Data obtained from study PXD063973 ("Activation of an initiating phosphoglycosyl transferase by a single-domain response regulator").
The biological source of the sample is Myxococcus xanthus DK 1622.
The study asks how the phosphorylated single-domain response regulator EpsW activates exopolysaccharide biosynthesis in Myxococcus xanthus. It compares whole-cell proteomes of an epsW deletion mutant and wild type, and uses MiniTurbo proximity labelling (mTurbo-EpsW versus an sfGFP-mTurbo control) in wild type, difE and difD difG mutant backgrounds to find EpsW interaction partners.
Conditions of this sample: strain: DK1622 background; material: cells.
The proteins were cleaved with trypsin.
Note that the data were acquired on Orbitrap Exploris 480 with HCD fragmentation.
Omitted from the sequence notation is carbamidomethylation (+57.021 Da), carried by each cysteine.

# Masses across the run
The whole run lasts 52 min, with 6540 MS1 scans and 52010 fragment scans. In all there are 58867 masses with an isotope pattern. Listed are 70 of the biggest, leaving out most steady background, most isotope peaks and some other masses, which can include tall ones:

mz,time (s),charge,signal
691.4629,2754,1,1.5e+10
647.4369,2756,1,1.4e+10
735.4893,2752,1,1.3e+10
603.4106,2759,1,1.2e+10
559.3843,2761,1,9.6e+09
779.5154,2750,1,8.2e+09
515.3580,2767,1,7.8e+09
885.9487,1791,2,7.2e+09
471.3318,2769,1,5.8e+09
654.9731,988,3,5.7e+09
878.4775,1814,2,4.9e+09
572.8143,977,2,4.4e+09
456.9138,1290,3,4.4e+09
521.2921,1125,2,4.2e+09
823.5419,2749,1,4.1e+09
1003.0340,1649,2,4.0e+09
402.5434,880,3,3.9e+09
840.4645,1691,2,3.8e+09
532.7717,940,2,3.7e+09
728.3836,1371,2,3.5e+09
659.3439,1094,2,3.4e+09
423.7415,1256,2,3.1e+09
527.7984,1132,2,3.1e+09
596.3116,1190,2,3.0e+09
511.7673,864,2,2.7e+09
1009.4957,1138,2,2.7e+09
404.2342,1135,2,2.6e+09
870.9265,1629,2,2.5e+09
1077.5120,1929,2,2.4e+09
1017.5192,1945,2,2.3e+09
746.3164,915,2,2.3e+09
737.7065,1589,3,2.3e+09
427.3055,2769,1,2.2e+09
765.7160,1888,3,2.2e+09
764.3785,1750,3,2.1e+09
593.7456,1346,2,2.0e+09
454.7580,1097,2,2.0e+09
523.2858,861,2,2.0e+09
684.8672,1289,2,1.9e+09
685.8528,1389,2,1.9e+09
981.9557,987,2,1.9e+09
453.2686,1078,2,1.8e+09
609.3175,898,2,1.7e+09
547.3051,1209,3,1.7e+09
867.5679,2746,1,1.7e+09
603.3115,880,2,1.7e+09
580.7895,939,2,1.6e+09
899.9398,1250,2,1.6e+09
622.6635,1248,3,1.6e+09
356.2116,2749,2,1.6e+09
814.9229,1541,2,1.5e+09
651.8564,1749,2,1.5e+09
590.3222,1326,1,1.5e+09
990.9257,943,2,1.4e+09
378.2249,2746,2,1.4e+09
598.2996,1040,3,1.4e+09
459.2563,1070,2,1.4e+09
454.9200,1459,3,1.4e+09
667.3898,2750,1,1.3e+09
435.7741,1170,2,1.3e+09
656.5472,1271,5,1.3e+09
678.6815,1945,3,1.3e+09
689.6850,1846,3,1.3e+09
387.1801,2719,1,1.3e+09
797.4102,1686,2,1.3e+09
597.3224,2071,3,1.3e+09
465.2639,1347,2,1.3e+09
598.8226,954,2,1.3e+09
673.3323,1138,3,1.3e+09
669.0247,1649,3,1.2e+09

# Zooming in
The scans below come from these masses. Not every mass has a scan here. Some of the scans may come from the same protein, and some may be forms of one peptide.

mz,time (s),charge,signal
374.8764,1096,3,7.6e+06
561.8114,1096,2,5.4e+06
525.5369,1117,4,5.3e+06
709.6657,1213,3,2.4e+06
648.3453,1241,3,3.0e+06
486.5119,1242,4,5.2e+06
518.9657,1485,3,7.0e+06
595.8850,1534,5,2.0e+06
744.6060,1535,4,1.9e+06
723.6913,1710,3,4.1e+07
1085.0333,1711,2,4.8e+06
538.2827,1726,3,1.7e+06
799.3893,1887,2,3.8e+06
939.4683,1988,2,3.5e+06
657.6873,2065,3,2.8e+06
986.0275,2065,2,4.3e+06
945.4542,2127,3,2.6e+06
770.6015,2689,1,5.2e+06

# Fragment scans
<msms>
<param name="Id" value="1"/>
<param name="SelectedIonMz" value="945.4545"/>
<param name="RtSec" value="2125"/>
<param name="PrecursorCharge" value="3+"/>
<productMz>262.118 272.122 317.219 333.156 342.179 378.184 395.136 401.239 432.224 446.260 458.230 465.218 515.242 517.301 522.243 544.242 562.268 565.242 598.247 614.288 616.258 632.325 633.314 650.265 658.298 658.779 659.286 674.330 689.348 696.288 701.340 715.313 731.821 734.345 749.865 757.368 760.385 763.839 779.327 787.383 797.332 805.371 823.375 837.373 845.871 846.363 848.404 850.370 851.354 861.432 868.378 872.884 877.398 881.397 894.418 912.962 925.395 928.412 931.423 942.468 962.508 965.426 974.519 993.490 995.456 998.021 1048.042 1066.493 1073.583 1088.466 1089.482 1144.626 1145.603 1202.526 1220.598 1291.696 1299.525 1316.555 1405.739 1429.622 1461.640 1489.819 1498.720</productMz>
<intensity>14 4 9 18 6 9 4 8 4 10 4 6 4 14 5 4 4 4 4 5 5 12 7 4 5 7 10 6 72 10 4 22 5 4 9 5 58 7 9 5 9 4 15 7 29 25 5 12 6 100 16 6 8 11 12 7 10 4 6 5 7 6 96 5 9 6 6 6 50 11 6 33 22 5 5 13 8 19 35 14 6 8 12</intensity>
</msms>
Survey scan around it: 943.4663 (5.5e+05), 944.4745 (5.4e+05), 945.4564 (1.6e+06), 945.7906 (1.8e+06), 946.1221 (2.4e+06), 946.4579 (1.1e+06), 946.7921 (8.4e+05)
Putative peptide: VMFSCATAGYNNINFAVITAGDAEAVK
Estimated confidence: 99%
Runners-up: none in contention
From: Adventurous gliding motility protein AglS (aglS, Q1CX96)
Interpreted peaks: 262.118: internal NF, 317.219: y(3), 333.156: internal NFA, 342.179: internal NNI, 378.184: b(3), 395.136: internal FSC, 432.224: internal NFAV, 446.260: y(4), 465.218: b(4), 517.301: y(5), 632.325: y(6), 689.348: y(7), 696.288: b(6), 760.385: y(8), 779.327: b(7)-H2O, 797.332: b(7), 850.370: b(8)-H2O, 861.432: y(9), 868.378: b(8), 925.395: b(9), 974.519: y(10), 1073.583: y(11), 1088.466: b(10), 1144.626: y(12), 1291.696: y(13), 1299.525: b(12)-NH3, 1316.555: b(12), 1405.739: y(14), 1429.622: b(13)

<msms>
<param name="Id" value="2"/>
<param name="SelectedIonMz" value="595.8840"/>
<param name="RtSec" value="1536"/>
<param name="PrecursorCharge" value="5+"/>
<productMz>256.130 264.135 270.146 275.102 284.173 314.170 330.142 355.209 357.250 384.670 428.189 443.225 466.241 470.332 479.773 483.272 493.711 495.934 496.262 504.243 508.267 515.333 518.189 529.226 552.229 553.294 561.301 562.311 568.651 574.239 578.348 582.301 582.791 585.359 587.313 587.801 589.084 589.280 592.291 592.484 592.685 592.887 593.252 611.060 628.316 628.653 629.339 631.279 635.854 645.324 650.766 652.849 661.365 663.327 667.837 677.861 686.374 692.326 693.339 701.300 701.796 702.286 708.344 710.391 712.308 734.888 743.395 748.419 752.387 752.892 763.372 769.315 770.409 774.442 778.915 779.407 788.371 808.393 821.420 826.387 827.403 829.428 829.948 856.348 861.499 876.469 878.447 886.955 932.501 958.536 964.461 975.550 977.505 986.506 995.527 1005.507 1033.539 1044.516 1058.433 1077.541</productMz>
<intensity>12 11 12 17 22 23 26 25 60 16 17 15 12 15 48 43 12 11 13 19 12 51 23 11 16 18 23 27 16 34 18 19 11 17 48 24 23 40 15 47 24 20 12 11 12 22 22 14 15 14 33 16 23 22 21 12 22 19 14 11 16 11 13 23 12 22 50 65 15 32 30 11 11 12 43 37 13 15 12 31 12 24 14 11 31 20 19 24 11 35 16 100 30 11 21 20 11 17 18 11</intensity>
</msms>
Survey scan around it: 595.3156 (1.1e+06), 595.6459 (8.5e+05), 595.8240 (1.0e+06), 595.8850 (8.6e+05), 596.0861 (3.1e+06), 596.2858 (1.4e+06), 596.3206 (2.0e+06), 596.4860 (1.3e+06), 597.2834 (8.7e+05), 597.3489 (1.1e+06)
Putative peptide: QYEDLHSMAQDTANTFKGDINIQAHK
Estimated confidence: 99%
Runners-up: none in contention
From: Adventurous gliding motility protein AglS (aglS, Q1CX96)
Interpreted peaks: 264.135: a(2), 275.102: b(2)-NH3, 284.173: y(2), 355.209: y(3), 384.670: b(6)-H2O(2+), 428.189: b(7)-H2O(2+), 466.241: y(4)-NH3, 483.272: y(4), 493.711: b(8)-H2O(2+), 495.934: y(13)(3+), 518.189: b(4)-H2O, 529.226: b(9)-H2O(2+), 553.294: y(15)(3+), 562.311: y(10)(2+), 592.291: prec-H2O(5+), 592.484: prec-NH3(5+), 592.685: prec-NH3(5+) M+1, 592.887: prec-NH3(5+) M+2, 593.252: b(10)-H2O(2+), 631.279: b(5)-H2O, 635.854: y(11)(2+), 650.766: b(11)-H2O(2+), 677.861: y(12)-NH3(2+), 686.374: y(12)(2+), 701.300: b(12)-H2O(2+), 701.796: b(12)-NH3(2+), 710.391: y(6), 734.888: y(13)-NH3(2+), 743.395: y(13)(2+), 769.315: b(6)-NH3, 770.409: y(14)-NH3(2+), 778.915: y(14)(2+), 829.428: y(15)(2+), 856.348: b(7)-NH3, 878.447: y(16)-NH3(2+), 886.955: y(16)(2+), 977.505: y(9)-H2O, 986.506: y(18)(2+), 995.527: y(9), 1058.433: b(9)-NH3
Probable second peptide in the scan: SQNLYDIPLK/2 at m/z 595.82, with 330.142: b(3), 357.250: y(3), 443.225: b(4), 470.332: y(4), 585.359: y(5), 975.550: y(8)

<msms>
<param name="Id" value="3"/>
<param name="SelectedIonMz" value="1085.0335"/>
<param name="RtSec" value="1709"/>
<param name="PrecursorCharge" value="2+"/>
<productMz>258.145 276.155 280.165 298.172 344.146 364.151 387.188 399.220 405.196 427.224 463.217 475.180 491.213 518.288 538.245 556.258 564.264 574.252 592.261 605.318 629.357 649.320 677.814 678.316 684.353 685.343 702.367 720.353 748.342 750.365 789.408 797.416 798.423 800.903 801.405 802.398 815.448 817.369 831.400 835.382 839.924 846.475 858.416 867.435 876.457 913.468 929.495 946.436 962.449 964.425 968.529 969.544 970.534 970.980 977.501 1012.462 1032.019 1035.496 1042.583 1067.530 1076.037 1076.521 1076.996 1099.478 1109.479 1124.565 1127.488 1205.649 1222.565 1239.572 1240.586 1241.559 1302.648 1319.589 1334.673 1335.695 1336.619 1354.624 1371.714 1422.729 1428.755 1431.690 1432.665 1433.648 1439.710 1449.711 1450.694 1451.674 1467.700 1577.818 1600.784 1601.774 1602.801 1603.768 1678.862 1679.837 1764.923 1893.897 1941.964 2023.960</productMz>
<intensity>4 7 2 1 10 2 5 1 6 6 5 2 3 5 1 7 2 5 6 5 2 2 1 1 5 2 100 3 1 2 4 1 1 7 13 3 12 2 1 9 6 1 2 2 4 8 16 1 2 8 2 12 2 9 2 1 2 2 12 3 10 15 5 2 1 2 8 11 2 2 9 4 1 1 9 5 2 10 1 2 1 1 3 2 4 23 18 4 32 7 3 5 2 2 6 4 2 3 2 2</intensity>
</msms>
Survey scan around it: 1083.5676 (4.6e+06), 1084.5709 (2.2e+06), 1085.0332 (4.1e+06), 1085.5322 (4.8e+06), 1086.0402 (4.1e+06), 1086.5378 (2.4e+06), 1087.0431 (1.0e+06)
Putative peptide: VEDFTKDEYLNIPSLEEK
Estimated confidence: 99%
Runners-up: none in contention
From: Adventurous gliding motility protein AglS (aglS, Q1CX96)
Interpreted peaks: 258.145: y(2)-H2O, 276.155: y(2), 344.146: b(3), 364.151: internal DFT, 387.188: y(3)-H2O, 405.196: y(3), 463.217: a(4), 491.213: b(4), 518.288: y(4), 556.258: internal PSLEE, 564.264: a(5), 574.252: b(5)-H2O, 592.261: b(5), 605.318: y(5), 677.814: b(11)(2+), 678.316: b(11)(2+) M+1, 684.353: y(6)-H2O, 685.343: y(6)-NH3, 702.367: y(6), 720.353: b(6), 789.408: y(13)(2+), 798.423: y(7)-NH3, 815.448: y(7), 817.369: b(7)-H2O, 835.382: b(7), 839.924: y(14)(2+), 913.468: y(15)(2+), 929.495: y(8), 962.449: y(16)-NH3(2+), 964.425: b(8), 970.980: y(16)(2+), 1035.496: y(17)(2+), 1042.583: y(9), 1076.037: prec-H2O(2+), 1076.521: prec-NH3(2+), 1109.479: b(9)-H2O, 1127.488: b(9), 1205.649: y(10), 1222.565: b(10)-H2O, 1240.586: b(10), 1334.673: y(11), 1336.619: b(11)-H2O, 1354.624: b(11), 1431.690: y(12)-H2O, 1432.665: y(12)-NH3, 1439.710: a(12), 1449.711: y(12), 1450.694: b(12)-NH3, 1467.700: b(12), 1577.818: y(13), 1678.862: y(14), 1893.897: b(16)

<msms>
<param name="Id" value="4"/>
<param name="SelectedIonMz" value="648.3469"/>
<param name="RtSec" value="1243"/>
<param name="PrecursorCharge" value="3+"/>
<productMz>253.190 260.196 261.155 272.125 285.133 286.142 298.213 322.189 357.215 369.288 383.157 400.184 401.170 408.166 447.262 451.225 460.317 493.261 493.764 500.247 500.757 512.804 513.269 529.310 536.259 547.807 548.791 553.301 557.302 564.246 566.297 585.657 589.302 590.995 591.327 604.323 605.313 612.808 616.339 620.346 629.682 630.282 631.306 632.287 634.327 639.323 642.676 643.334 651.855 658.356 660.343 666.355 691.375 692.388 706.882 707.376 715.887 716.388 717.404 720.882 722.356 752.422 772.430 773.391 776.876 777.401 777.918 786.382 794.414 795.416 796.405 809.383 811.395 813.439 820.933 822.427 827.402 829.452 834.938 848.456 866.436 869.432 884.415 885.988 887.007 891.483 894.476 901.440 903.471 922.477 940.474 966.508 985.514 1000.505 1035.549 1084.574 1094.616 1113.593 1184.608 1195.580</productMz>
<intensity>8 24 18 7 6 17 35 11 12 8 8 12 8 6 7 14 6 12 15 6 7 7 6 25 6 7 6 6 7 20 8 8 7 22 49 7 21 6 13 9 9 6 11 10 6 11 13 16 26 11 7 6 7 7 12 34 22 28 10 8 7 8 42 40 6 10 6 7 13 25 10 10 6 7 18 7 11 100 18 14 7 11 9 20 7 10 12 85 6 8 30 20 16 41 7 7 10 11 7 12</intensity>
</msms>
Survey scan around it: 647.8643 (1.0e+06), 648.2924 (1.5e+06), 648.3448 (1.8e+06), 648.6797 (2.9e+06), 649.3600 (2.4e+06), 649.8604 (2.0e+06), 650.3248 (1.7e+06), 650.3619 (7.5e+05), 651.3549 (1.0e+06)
Putative peptide: GDINIQAHKDVEYSIIK
Estimated confidence: 99%
Runners-up: none in contention
From: Adventurous gliding motility protein AglS (aglS, Q1CX96)
Interpreted peaks: 260.196: y(2), 286.142: b(3), 383.157: b(4)-NH3, 400.184: b(4), 460.317: y(4), 513.269: b(5), 547.807: y(9)(2+), 553.301: y(14)(3+), 590.995: y(15)(3+), 616.339: y(10)(2+), 642.676: prec-NH3(3+), 643.334: y(11)-NH3(2+), 651.855: y(11)(2+), 706.882: y(12)-H2O(2+), 707.376: y(12)-NH3(2+), 715.887: y(12)(2+), 716.388: y(12)(2+) M+1, 752.422: y(6), 772.430: y(13)(2+), 776.876: b(14)-H2O(2+), 820.933: y(14)-NH3(2+), 829.452: y(14)(2+), 885.988: y(15)(2+), 966.508: y(8), 1094.616: y(9)

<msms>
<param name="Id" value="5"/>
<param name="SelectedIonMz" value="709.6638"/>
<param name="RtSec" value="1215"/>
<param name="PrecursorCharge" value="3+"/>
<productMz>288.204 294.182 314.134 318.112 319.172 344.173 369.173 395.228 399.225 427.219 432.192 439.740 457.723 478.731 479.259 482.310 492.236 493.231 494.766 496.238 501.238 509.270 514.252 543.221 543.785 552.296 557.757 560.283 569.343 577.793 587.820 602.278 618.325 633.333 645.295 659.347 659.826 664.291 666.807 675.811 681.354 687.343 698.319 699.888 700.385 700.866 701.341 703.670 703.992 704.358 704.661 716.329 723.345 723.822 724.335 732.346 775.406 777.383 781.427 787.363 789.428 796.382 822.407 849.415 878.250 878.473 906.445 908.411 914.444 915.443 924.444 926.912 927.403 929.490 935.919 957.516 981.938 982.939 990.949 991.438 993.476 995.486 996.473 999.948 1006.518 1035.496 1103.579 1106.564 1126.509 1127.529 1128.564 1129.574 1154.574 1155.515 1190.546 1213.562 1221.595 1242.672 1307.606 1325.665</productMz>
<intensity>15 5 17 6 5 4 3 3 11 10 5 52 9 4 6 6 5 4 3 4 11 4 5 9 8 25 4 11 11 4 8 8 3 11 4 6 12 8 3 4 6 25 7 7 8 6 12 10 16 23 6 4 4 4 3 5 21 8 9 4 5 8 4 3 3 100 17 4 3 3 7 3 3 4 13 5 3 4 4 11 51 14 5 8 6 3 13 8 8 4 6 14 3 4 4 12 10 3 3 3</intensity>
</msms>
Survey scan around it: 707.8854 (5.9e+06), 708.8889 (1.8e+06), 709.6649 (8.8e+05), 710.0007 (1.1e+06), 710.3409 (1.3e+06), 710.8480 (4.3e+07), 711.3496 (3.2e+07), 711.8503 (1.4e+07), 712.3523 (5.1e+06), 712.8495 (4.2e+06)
Putative peptide: KQYEDLHSMAQDTANTFK
Estimated confidence: 99%
Runners-up: none in contention
From: Adventurous gliding motility protein AglS (aglS, Q1CX96)
Interpreted peaks: 294.182: y(2), 395.228: y(3), 457.723: b(7)(2+), 492.236: y(4)-NH3, 501.238: b(8)(2+), 509.270: y(4), 557.757: b(9)-H2O(2+), 602.278: b(10)(2+), 664.291: b(5), 666.807: y(12)-H2O(2+), 675.811: y(12)(2+), 681.354: y(6), 703.670: prec-H2O(3+), 703.992: prec-NH3(3+), 723.345: y(13)-H2O(2+), 723.822: b(12)(2+), 732.346: y(13)(2+), 777.383: b(6), 796.382: y(7), 906.445: y(8)-H2O, 908.411: b(16)-H2O(2+), 914.444: b(7), 915.443: b(7) M+1, 924.444: y(8), 926.912: y(16)-H2O(2+), 927.403: y(16)-NH3(2+), 935.919: y(16)(2+), 981.938: b(17)-H2O(2+), 990.949: b(17)(2+), 991.438: y(17)-NH3(2+), 995.486: y(9), 999.948: y(17)(2+), 1126.509: y(10), 1213.562: y(11)

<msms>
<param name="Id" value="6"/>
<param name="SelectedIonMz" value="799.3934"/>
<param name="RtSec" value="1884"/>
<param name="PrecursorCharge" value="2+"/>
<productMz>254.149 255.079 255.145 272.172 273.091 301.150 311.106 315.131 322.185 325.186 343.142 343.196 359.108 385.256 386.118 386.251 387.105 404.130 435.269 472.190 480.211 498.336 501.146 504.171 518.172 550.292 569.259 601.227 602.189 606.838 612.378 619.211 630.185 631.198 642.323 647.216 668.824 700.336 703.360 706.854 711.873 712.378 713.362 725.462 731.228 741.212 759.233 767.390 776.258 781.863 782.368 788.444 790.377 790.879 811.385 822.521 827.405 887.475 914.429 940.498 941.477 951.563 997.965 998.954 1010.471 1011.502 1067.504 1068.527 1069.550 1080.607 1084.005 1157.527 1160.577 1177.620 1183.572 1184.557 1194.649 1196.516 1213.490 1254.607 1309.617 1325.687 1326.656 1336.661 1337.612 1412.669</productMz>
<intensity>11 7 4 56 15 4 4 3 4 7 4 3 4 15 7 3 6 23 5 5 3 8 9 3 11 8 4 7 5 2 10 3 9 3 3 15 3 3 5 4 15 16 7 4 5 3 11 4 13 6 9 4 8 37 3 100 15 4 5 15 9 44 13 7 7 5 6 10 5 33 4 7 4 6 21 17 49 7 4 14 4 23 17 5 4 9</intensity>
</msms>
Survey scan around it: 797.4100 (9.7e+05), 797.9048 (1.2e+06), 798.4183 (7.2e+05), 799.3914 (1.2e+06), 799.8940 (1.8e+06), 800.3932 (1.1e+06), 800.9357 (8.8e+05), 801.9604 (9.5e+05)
Putative peptide: ALSAADQLNYDLFR at M+1
Estimated confidence: 85%
Runners-up: none in contention
From: DUF885 domain-containing protein (MXAN_2860, Q1D8F2)
Interpreted peaks: 254.149: b(3)-H2O, 322.185: y(2), 325.186: b(4)-H2O, 343.196: b(4), 435.269: y(3), 550.292: y(4), 706.854: y(12)(2+), 713.362: y(5), 790.377: prec-NH3(2+), 790.879: prec-NH3(2+) M+1, 827.405: y(6), 940.498: y(7), 1068.527: y(8), 1183.572: y(9), 1254.607: y(10), 1412.669: y(12)

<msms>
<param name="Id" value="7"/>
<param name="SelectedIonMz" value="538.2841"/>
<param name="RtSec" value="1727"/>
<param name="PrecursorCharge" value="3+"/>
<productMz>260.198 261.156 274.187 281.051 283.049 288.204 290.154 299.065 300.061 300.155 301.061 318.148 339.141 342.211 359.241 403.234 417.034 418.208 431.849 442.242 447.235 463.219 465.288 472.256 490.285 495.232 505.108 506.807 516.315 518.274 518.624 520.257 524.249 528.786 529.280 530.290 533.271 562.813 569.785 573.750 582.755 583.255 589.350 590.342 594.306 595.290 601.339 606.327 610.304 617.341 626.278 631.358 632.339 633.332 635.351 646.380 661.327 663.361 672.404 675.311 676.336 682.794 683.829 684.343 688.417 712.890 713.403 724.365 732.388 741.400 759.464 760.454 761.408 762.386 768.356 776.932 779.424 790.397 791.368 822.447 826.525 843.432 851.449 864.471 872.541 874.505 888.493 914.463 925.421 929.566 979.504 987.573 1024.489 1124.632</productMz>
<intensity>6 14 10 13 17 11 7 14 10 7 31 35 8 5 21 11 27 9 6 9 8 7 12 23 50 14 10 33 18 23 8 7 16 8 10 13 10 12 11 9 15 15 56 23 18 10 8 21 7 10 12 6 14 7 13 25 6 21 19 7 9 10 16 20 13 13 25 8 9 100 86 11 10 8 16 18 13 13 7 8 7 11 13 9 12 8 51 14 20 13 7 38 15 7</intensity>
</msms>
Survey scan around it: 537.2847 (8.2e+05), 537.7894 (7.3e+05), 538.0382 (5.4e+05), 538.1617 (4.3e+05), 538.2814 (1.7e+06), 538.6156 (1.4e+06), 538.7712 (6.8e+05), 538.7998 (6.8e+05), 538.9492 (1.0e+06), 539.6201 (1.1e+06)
Putative peptide: MGVNSHVEAVVMALR
Estimated confidence: 90%
Runners-up: none in contention
From: DNA-binding response regulator, LuxR family (MXAN_3711, Q1D626)
Interpreted peaks: 288.204: y(2), 300.155: internal VEA, 339.141: internal NSH, 342.211: y(3)-NH3, 359.241: y(3), 463.219: b(9)(2+), 490.285: y(4), 562.813: y(10)(2+), 589.350: y(5), 606.327: y(11)(2+), 626.278: b(6), 663.361: y(12)(2+), 688.417: y(6), 712.890: y(13)(2+), 732.388: y(14)-H2O(2+), 741.400: y(14)(2+), 759.464: y(7), 888.493: y(8), 925.421: b(9), 987.573: y(9), 1024.489: b(10), 1124.632: y(10)

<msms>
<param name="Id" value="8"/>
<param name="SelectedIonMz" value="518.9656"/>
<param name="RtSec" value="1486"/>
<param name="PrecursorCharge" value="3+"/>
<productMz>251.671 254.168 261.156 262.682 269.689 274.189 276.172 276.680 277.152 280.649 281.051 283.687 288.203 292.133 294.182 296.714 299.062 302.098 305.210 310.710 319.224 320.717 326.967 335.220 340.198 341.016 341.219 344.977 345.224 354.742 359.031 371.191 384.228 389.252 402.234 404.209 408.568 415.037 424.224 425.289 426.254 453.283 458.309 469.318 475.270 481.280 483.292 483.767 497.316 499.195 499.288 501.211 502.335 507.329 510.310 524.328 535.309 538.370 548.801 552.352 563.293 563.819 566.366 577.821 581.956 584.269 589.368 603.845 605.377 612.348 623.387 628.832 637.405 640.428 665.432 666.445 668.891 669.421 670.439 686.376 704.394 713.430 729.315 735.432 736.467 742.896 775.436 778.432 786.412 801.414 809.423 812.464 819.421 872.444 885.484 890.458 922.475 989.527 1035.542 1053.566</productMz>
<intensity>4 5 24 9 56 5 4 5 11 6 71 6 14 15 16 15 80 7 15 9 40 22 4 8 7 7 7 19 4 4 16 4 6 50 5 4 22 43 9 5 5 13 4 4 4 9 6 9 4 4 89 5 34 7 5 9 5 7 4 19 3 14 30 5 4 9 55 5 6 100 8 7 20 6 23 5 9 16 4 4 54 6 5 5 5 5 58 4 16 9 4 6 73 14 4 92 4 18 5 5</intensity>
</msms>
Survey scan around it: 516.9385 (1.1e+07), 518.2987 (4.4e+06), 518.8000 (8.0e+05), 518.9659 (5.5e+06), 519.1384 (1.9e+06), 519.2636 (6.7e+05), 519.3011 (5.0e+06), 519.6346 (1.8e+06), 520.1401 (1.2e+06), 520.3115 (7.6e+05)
Putative peptide: PKNLLVADDSLTIR
Estimated confidence: 99%
Runners-up: none in contention
From: Response regulator (MXAN_4461, Q1D3Z1)
Interpreted peaks: 251.671: y(4)(2+), 283.687: b(5)(2+), 288.203: y(2), 302.098: internal ADD, 340.198: b(3), 341.219: internal NLL, 389.252: y(3), 425.289: a(4), 426.254: b(8)(2+), 453.283: b(4), 483.767: b(9)(2+), 502.335: y(4), 538.370: a(5), 566.366: b(5), 589.368: y(5), 665.432: b(6), 704.394: y(6), 736.467: b(7), 801.414: y(7)-H2O, 819.421: y(7), 872.444: y(8)-H2O, 890.458: y(8), 989.527: y(9), 1035.542: b(10)-H2O, 1053.566: b(10)

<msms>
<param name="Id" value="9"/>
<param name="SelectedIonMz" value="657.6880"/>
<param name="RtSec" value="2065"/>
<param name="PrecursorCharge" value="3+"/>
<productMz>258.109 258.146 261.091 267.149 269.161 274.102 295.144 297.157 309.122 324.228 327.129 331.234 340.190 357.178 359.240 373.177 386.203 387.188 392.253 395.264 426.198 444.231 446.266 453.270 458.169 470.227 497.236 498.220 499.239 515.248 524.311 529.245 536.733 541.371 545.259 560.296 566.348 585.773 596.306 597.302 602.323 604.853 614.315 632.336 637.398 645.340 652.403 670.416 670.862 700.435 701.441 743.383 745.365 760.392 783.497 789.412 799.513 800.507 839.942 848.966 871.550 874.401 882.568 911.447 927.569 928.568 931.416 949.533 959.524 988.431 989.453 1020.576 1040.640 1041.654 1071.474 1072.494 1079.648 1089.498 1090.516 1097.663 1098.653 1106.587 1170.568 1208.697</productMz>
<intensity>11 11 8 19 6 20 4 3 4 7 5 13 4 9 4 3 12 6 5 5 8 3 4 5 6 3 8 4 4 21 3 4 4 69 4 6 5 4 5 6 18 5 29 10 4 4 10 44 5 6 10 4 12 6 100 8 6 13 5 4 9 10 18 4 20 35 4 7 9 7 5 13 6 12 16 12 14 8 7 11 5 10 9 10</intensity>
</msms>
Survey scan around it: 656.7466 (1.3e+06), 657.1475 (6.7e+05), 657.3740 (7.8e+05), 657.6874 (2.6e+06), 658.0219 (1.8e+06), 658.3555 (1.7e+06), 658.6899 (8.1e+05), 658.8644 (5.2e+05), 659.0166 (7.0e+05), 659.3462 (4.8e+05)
Putative peptide: SGIQEVMEGGTVLEPIIAK
Estimated confidence: 99%
Runners-up: none in contention
From: DNA-binding response regulator, LuxR family (MXAN_3711, Q1D626)
Interpreted peaks: 258.109: internal QE, 258.146: b(3), 261.091: internal ME, 324.228: internal PII, 331.234: y(3), 340.190: internal LEP, 357.178: internal QEV, 386.203: b(4), 392.253: y(7)(2+), 395.264: internal PIIA, 453.270: internal LEPI, 497.236: b(5)-H2O, 498.220: b(5)-NH3, 515.248: b(5), 541.371: y(5), 596.306: b(6)-H2O, 604.853: y(12)-H2O(2+), 614.315: b(6), 652.403: y(6)-H2O, 670.416: y(6), 670.862: y(13)-NH3(2+), 745.365: b(7), 783.497: y(7), 874.401: b(8), 882.568: y(8), 931.416: b(9), 988.431: b(10), 1040.640: y(10), 1071.474: b(11)-H2O, 1079.648: y(11)-H2O, 1089.498: b(11), 1097.663: y(11), 1208.697: y(12)-H2O

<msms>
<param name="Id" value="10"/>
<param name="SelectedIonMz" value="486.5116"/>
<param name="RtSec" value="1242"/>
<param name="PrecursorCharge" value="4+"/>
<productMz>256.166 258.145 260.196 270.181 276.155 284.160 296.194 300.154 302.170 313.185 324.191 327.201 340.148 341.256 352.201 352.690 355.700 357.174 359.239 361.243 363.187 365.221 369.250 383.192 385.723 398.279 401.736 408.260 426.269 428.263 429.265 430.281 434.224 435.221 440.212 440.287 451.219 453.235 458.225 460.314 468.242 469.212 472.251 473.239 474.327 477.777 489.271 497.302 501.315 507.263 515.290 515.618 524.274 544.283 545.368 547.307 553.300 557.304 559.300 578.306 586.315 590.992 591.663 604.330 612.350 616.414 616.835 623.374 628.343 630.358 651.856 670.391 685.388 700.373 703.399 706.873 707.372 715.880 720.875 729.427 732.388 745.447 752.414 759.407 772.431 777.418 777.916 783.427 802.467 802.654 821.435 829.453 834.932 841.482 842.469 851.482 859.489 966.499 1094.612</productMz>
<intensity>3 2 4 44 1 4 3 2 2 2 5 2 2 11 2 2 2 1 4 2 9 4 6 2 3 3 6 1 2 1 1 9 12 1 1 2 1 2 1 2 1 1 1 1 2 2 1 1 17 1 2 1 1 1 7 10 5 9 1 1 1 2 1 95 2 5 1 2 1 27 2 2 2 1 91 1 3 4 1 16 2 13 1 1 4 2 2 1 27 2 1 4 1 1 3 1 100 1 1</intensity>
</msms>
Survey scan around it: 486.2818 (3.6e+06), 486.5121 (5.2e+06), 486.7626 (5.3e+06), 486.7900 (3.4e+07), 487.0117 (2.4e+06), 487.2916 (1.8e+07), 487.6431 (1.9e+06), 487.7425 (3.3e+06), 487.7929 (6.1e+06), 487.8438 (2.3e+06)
The same neutral mass as scan 4, at another charge and at about the same time. Recurring here: scan 4's y(8), y(9), y(11)(2+), y(12)(2+), y(13)(2+), y(14)(2+), y(14)(3+) and y(15)(3+).
Putative peptide: GDINIQAHKDVEYSIIK
Estimated confidence: 90%
Runners-up: none in contention
From: Adventurous gliding motility protein AglS (aglS, Q1CX96)
Interpreted peaks: 258.145: a(3), 260.196: y(2), 460.314: y(4), 472.251: y(16)(4+), 489.271: b(9)(2+), 515.290: y(13)(3+), 553.300: y(14)(3+), 590.992: y(15)(3+), 623.374: y(5), 651.856: y(11)(2+), 706.873: y(12)-H2O(2+), 707.372: y(12)-NH3(2+), 715.880: y(12)(2+), 752.414: y(6), 772.431: y(13)(2+), 829.453: y(14)(2+), 851.482: y(7), 966.499: y(8), 1094.612: y(9)
Probable second peptide in the scan: IGVVGLASEK/2 at m/z 486.79, with 270.181: b(3), 276.155: y(2), 363.187: y(3), 369.250: b(4), 426.269: b(5), 434.224: y(4), 547.307: y(5), 604.330: y(6), 703.399: y(7), 802.467: y(8), 859.489: y(9)

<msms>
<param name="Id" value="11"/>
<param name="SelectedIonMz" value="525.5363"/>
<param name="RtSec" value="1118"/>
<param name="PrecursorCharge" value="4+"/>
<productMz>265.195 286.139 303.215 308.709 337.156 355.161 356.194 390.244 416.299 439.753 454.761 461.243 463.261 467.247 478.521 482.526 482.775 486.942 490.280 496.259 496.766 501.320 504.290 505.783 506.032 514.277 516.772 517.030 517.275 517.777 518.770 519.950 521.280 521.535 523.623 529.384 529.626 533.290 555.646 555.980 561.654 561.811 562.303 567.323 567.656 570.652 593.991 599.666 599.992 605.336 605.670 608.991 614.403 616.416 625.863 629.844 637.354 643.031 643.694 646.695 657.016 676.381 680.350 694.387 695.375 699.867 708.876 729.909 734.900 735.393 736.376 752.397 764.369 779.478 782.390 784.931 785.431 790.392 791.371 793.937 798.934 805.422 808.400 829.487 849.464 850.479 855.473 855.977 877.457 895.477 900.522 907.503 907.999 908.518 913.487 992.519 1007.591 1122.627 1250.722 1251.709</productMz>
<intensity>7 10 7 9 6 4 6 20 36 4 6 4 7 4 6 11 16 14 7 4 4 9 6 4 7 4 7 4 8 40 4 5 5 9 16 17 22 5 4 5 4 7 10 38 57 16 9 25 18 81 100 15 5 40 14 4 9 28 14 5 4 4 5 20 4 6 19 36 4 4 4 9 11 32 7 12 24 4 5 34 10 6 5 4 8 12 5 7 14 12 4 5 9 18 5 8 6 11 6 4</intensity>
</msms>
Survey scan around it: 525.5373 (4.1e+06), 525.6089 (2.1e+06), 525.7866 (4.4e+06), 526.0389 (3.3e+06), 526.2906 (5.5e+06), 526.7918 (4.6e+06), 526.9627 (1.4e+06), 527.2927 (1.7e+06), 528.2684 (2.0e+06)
Against scan 4, the neutral mass is about 156.10 Da heavier. Shared peaks include that scan's b(3). Shifted by that mass: that scan's y(2) to 416.299 (y(3) here), y(4) to 616.416 (y(5) here), y(6) to 908.518 (y(7) here), y(8) to 1122.627 (y(9) here), y(9) to 1250.722 (y(10) here).
Putative peptide: GDINIQAHKDVEYSIIKR
Estimated confidence: 99%
Runners-up: none in contention
From: Adventurous gliding motility protein AglS (aglS, Q1CX96)
Interpreted peaks: 265.195: y(4)(2+), 286.139: b(3), 303.215: y(2), 308.709: y(5)(2+), 356.194: internal NIQ, 390.244: y(6)(2+), 416.299: y(3), 454.761: y(7)(2+), 463.261: y(11)(3+), 482.526: y(16)(4+), 482.775: y(16)(4+) M+1, 486.942: y(12)(3+), 521.280: prec-NH3(4+), 521.535: prec-NH3(4+) M+1, 529.384: y(4), 529.626: y(13)(3+), 561.811: y(9)(2+), 567.323: y(14)(3+), 567.656: y(14)(3+) M+1, 605.336: y(15)(3+), 605.670: y(15)(3+) M+1, 616.416: y(5), 625.863: y(10)(2+), 643.031: y(16)(3+), 694.387: y(11)(2+), 729.909: y(12)(2+), 779.478: y(6), 784.931: y(13)-H2O(2+), 785.431: y(13)-NH3(2+), 793.937: y(13)(2+), 850.479: y(14)(2+), 907.503: y(15)(2+), 907.999: y(15)(2+) M+1, 908.518: y(7), 1007.591: y(8), 1122.627: y(9), 1250.722: y(10)
Probable second peptide in the scan: RLYEMALR/2 at m/z 526.29, with 490.280: y(4), 562.303: b(4), 782.390: y(6), 877.457: b(7), 895.477: y(7)

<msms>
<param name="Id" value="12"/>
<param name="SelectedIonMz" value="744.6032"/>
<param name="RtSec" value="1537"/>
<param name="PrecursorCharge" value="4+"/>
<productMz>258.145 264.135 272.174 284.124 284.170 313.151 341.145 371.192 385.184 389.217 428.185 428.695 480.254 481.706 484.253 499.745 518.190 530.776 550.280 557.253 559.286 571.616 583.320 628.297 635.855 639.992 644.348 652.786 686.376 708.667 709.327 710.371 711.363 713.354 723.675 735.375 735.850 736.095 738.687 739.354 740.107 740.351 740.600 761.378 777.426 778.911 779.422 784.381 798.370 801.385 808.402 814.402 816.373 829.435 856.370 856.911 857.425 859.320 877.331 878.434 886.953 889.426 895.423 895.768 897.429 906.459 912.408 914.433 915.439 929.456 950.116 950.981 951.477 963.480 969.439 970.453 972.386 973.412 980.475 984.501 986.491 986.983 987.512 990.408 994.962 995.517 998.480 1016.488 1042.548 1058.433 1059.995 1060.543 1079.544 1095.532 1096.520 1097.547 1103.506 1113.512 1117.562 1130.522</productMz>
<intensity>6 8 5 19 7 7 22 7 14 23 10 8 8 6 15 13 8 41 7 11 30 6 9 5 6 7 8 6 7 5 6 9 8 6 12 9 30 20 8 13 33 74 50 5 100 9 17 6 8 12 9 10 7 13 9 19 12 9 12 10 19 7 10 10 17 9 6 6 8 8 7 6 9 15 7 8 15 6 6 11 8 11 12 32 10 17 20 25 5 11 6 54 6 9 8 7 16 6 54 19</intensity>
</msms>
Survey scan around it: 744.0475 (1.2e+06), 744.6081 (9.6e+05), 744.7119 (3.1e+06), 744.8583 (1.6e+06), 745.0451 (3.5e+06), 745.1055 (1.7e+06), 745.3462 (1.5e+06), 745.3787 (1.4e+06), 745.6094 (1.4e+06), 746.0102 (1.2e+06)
The same neutral mass as scan 2, at another charge and at about the same time. Recurring here: scan 2's y(2), y(9), y(11)(2+), y(12)(2+), y(14)(2+), y(15)(2+), y(16)(2+) and y(18)(2+).
Putative peptide: QYEDLHSMAQDTANTFKGDINIQAHK
Estimated confidence: 90%
Runners-up: none in contention
From: Adventurous gliding motility protein AglS (aglS, Q1CX96)
Interpreted peaks: 264.135: a(2), 284.170: y(2), 428.185: b(7)-H2O(2+), 518.190: b(4)-H2O, 635.855: y(11)(2+), 686.376: y(12)(2+), 740.107: prec-H2O(4+), 740.351: prec-NH3(4+), 740.600: prec-NH3(4+) M+1, 778.911: y(14)(2+), 829.435: y(15)(2+), 878.434: y(16)-NH3(2+), 886.953: y(16)(2+), 895.423: y(24)(3+), 950.981: y(17)(2+), 951.477: y(17)(2+) M+1, 986.491: y(18)(2+), 995.517: y(9), 1058.433: b(9)-NH3, 1095.532: y(20)(2+)
Probable second peptide in the scan: AAVEGETGTVTVGPGEPTVSAFR/3 at m/z 744.71, with 371.192: b(4), 480.254: y(4), 557.253: b(6), 777.426: y(7), 816.373: b(9), 915.439: b(10), 1016.488: b(11), 1060.543: y(10), 1117.562: y(11)

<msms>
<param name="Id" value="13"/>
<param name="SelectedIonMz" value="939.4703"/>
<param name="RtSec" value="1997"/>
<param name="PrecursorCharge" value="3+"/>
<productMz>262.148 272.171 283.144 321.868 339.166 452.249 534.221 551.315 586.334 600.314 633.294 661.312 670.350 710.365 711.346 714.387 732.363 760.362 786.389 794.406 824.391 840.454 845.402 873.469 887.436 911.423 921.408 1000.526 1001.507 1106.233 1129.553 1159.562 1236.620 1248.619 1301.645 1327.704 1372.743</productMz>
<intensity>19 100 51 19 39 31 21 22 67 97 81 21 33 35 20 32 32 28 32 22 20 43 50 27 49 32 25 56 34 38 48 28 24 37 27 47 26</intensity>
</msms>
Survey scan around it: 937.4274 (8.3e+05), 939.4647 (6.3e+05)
Putative peptide: AFEGEVPFKGEAGGTPLELTWPAAEGR
Estimated confidence: 90%
Runners-up: none in contention
From: OmpA family protein (MXAN_4722, Q1D389)
Interpreted peaks: 534.221: b(5), 600.314: y(6), 633.294: b(6), 670.350: y(12)(2+), 786.389: y(7), 887.436: y(8), 1000.526: y(9), 1129.553: y(10)

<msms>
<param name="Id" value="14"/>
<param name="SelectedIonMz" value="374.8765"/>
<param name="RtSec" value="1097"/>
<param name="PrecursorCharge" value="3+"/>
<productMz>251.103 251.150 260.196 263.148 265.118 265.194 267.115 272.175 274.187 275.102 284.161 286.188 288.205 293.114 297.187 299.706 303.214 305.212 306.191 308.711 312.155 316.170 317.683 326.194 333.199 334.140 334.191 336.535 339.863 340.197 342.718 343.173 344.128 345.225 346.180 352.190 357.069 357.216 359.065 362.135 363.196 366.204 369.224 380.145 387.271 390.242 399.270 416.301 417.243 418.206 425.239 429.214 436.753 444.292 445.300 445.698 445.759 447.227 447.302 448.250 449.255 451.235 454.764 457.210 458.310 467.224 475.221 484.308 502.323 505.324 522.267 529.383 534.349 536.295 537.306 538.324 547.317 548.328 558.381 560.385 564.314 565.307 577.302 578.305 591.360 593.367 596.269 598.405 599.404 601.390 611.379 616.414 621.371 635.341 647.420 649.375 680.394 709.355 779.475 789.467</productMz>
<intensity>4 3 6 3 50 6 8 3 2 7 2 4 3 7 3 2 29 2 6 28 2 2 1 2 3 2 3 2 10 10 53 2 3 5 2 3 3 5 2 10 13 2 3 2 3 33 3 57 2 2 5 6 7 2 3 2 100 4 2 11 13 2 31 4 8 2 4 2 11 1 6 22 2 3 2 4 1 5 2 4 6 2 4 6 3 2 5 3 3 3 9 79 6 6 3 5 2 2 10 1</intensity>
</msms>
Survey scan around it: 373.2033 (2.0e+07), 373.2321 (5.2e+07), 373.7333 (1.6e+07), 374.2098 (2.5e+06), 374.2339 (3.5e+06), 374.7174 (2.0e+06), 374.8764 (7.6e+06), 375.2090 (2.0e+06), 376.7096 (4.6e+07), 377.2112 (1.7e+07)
Against scan 11, the neutral mass is about 976.51 Da lighter. The peaks in common include scan 11's y(3), y(4), y(4)(2+), y(5), y(5)(2+), y(6), y(6)(2+) and y(7)(2+).
Putative peptide: DVEYSIIKR
Estimated confidence: 99%
Runners-up: none in contention
From: Adventurous gliding motility protein AglS (aglS, Q1CX96)
Interpreted peaks: 251.103: internal YS, 265.118: internal EY-CO, 265.194: y(4)(2+), 275.102: internal EY-H2O, 286.188: y(2)-NH3, 293.114: internal EY, 299.706: y(5)-H2O(2+), 303.214: y(2), 308.711: y(5)(2+), 336.535: y(8)(3+), 362.135: internal EYS-H2O, 380.145: internal EYS, 390.242: y(6)(2+), 399.270: y(3)-NH3, 416.301: y(3), 445.759: y(7)-H2O(2+), 454.764: y(7)(2+), 529.383: y(4), 598.405: y(5)-H2O, 616.414: y(5), 779.475: y(6)
Probable second peptide in the scan: HESLELAVAR/3 at m/z 375.54, with 345.225: y(3), 467.224: b(4), 596.269: b(5), 709.355: b(6)

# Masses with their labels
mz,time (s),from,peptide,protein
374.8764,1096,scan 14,DVEYSIIKR,aglS
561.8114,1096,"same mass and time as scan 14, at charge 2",DVEYSIIKR,aglS
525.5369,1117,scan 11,GDINIQAHKDVEYSIIKR,aglS
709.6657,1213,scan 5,KQYEDLHSMAQDTANTFK,aglS
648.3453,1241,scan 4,GDINIQAHKDVEYSIIK,aglS
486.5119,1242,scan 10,GDINIQAHKDVEYSIIK,aglS
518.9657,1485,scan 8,PKNLLVADDSLTIR,Response regulator (Q1D3Z1)
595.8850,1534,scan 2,QYEDLHSMAQDTANTFKGDINIQAHK,aglS
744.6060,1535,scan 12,QYEDLHSMAQDTANTFKGDINIQAHK,aglS
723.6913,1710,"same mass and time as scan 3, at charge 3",VEDFTKDEYLNIPSLEEK,aglS
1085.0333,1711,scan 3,VEDFTKDEYLNIPSLEEK,aglS
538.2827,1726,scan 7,MGVNSHVEAVVMALR,"DNA-binding response regulator, LuxR family (Q1D626)"
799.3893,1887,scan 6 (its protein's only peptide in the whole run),ALSAADQLNYDLFR at M+1,DUF885 domain-containing protein (Q1D8F2) (rests on one peptide)
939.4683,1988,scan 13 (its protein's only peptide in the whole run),AFEGEVPFKGEAGGTPLELTWPAAEGR,OmpA family protein (Q1D389) (rests on one peptide)
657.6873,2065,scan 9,SGIQEVMEGGTVLEPIIAK,"DNA-binding response regulator, LuxR family (Q1D626)"
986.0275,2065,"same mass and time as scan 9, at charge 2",SGIQEVMEGGTVLEPIIAK,"DNA-binding response regulator, LuxR family (Q1D626)"
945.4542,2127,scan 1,VMFSCATAGYNNINFAVITAGDAEAVK,aglS
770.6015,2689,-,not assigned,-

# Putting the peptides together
- Scans 1, 2, 3, 4, 5, 10, 11, 12 and 14: 7 peptides of Adventurous gliding motility protein AglS (aglS, Q1CX96). These scans cover residues 101-118 and 124-186 of its 194 residues.
- Scans 7 and 9: 2 peptides of DNA-binding response regulator, LuxR family (MXAN_3711, Q1D626). These scans cover residues 117-135 and 203-217 of its 223 residues.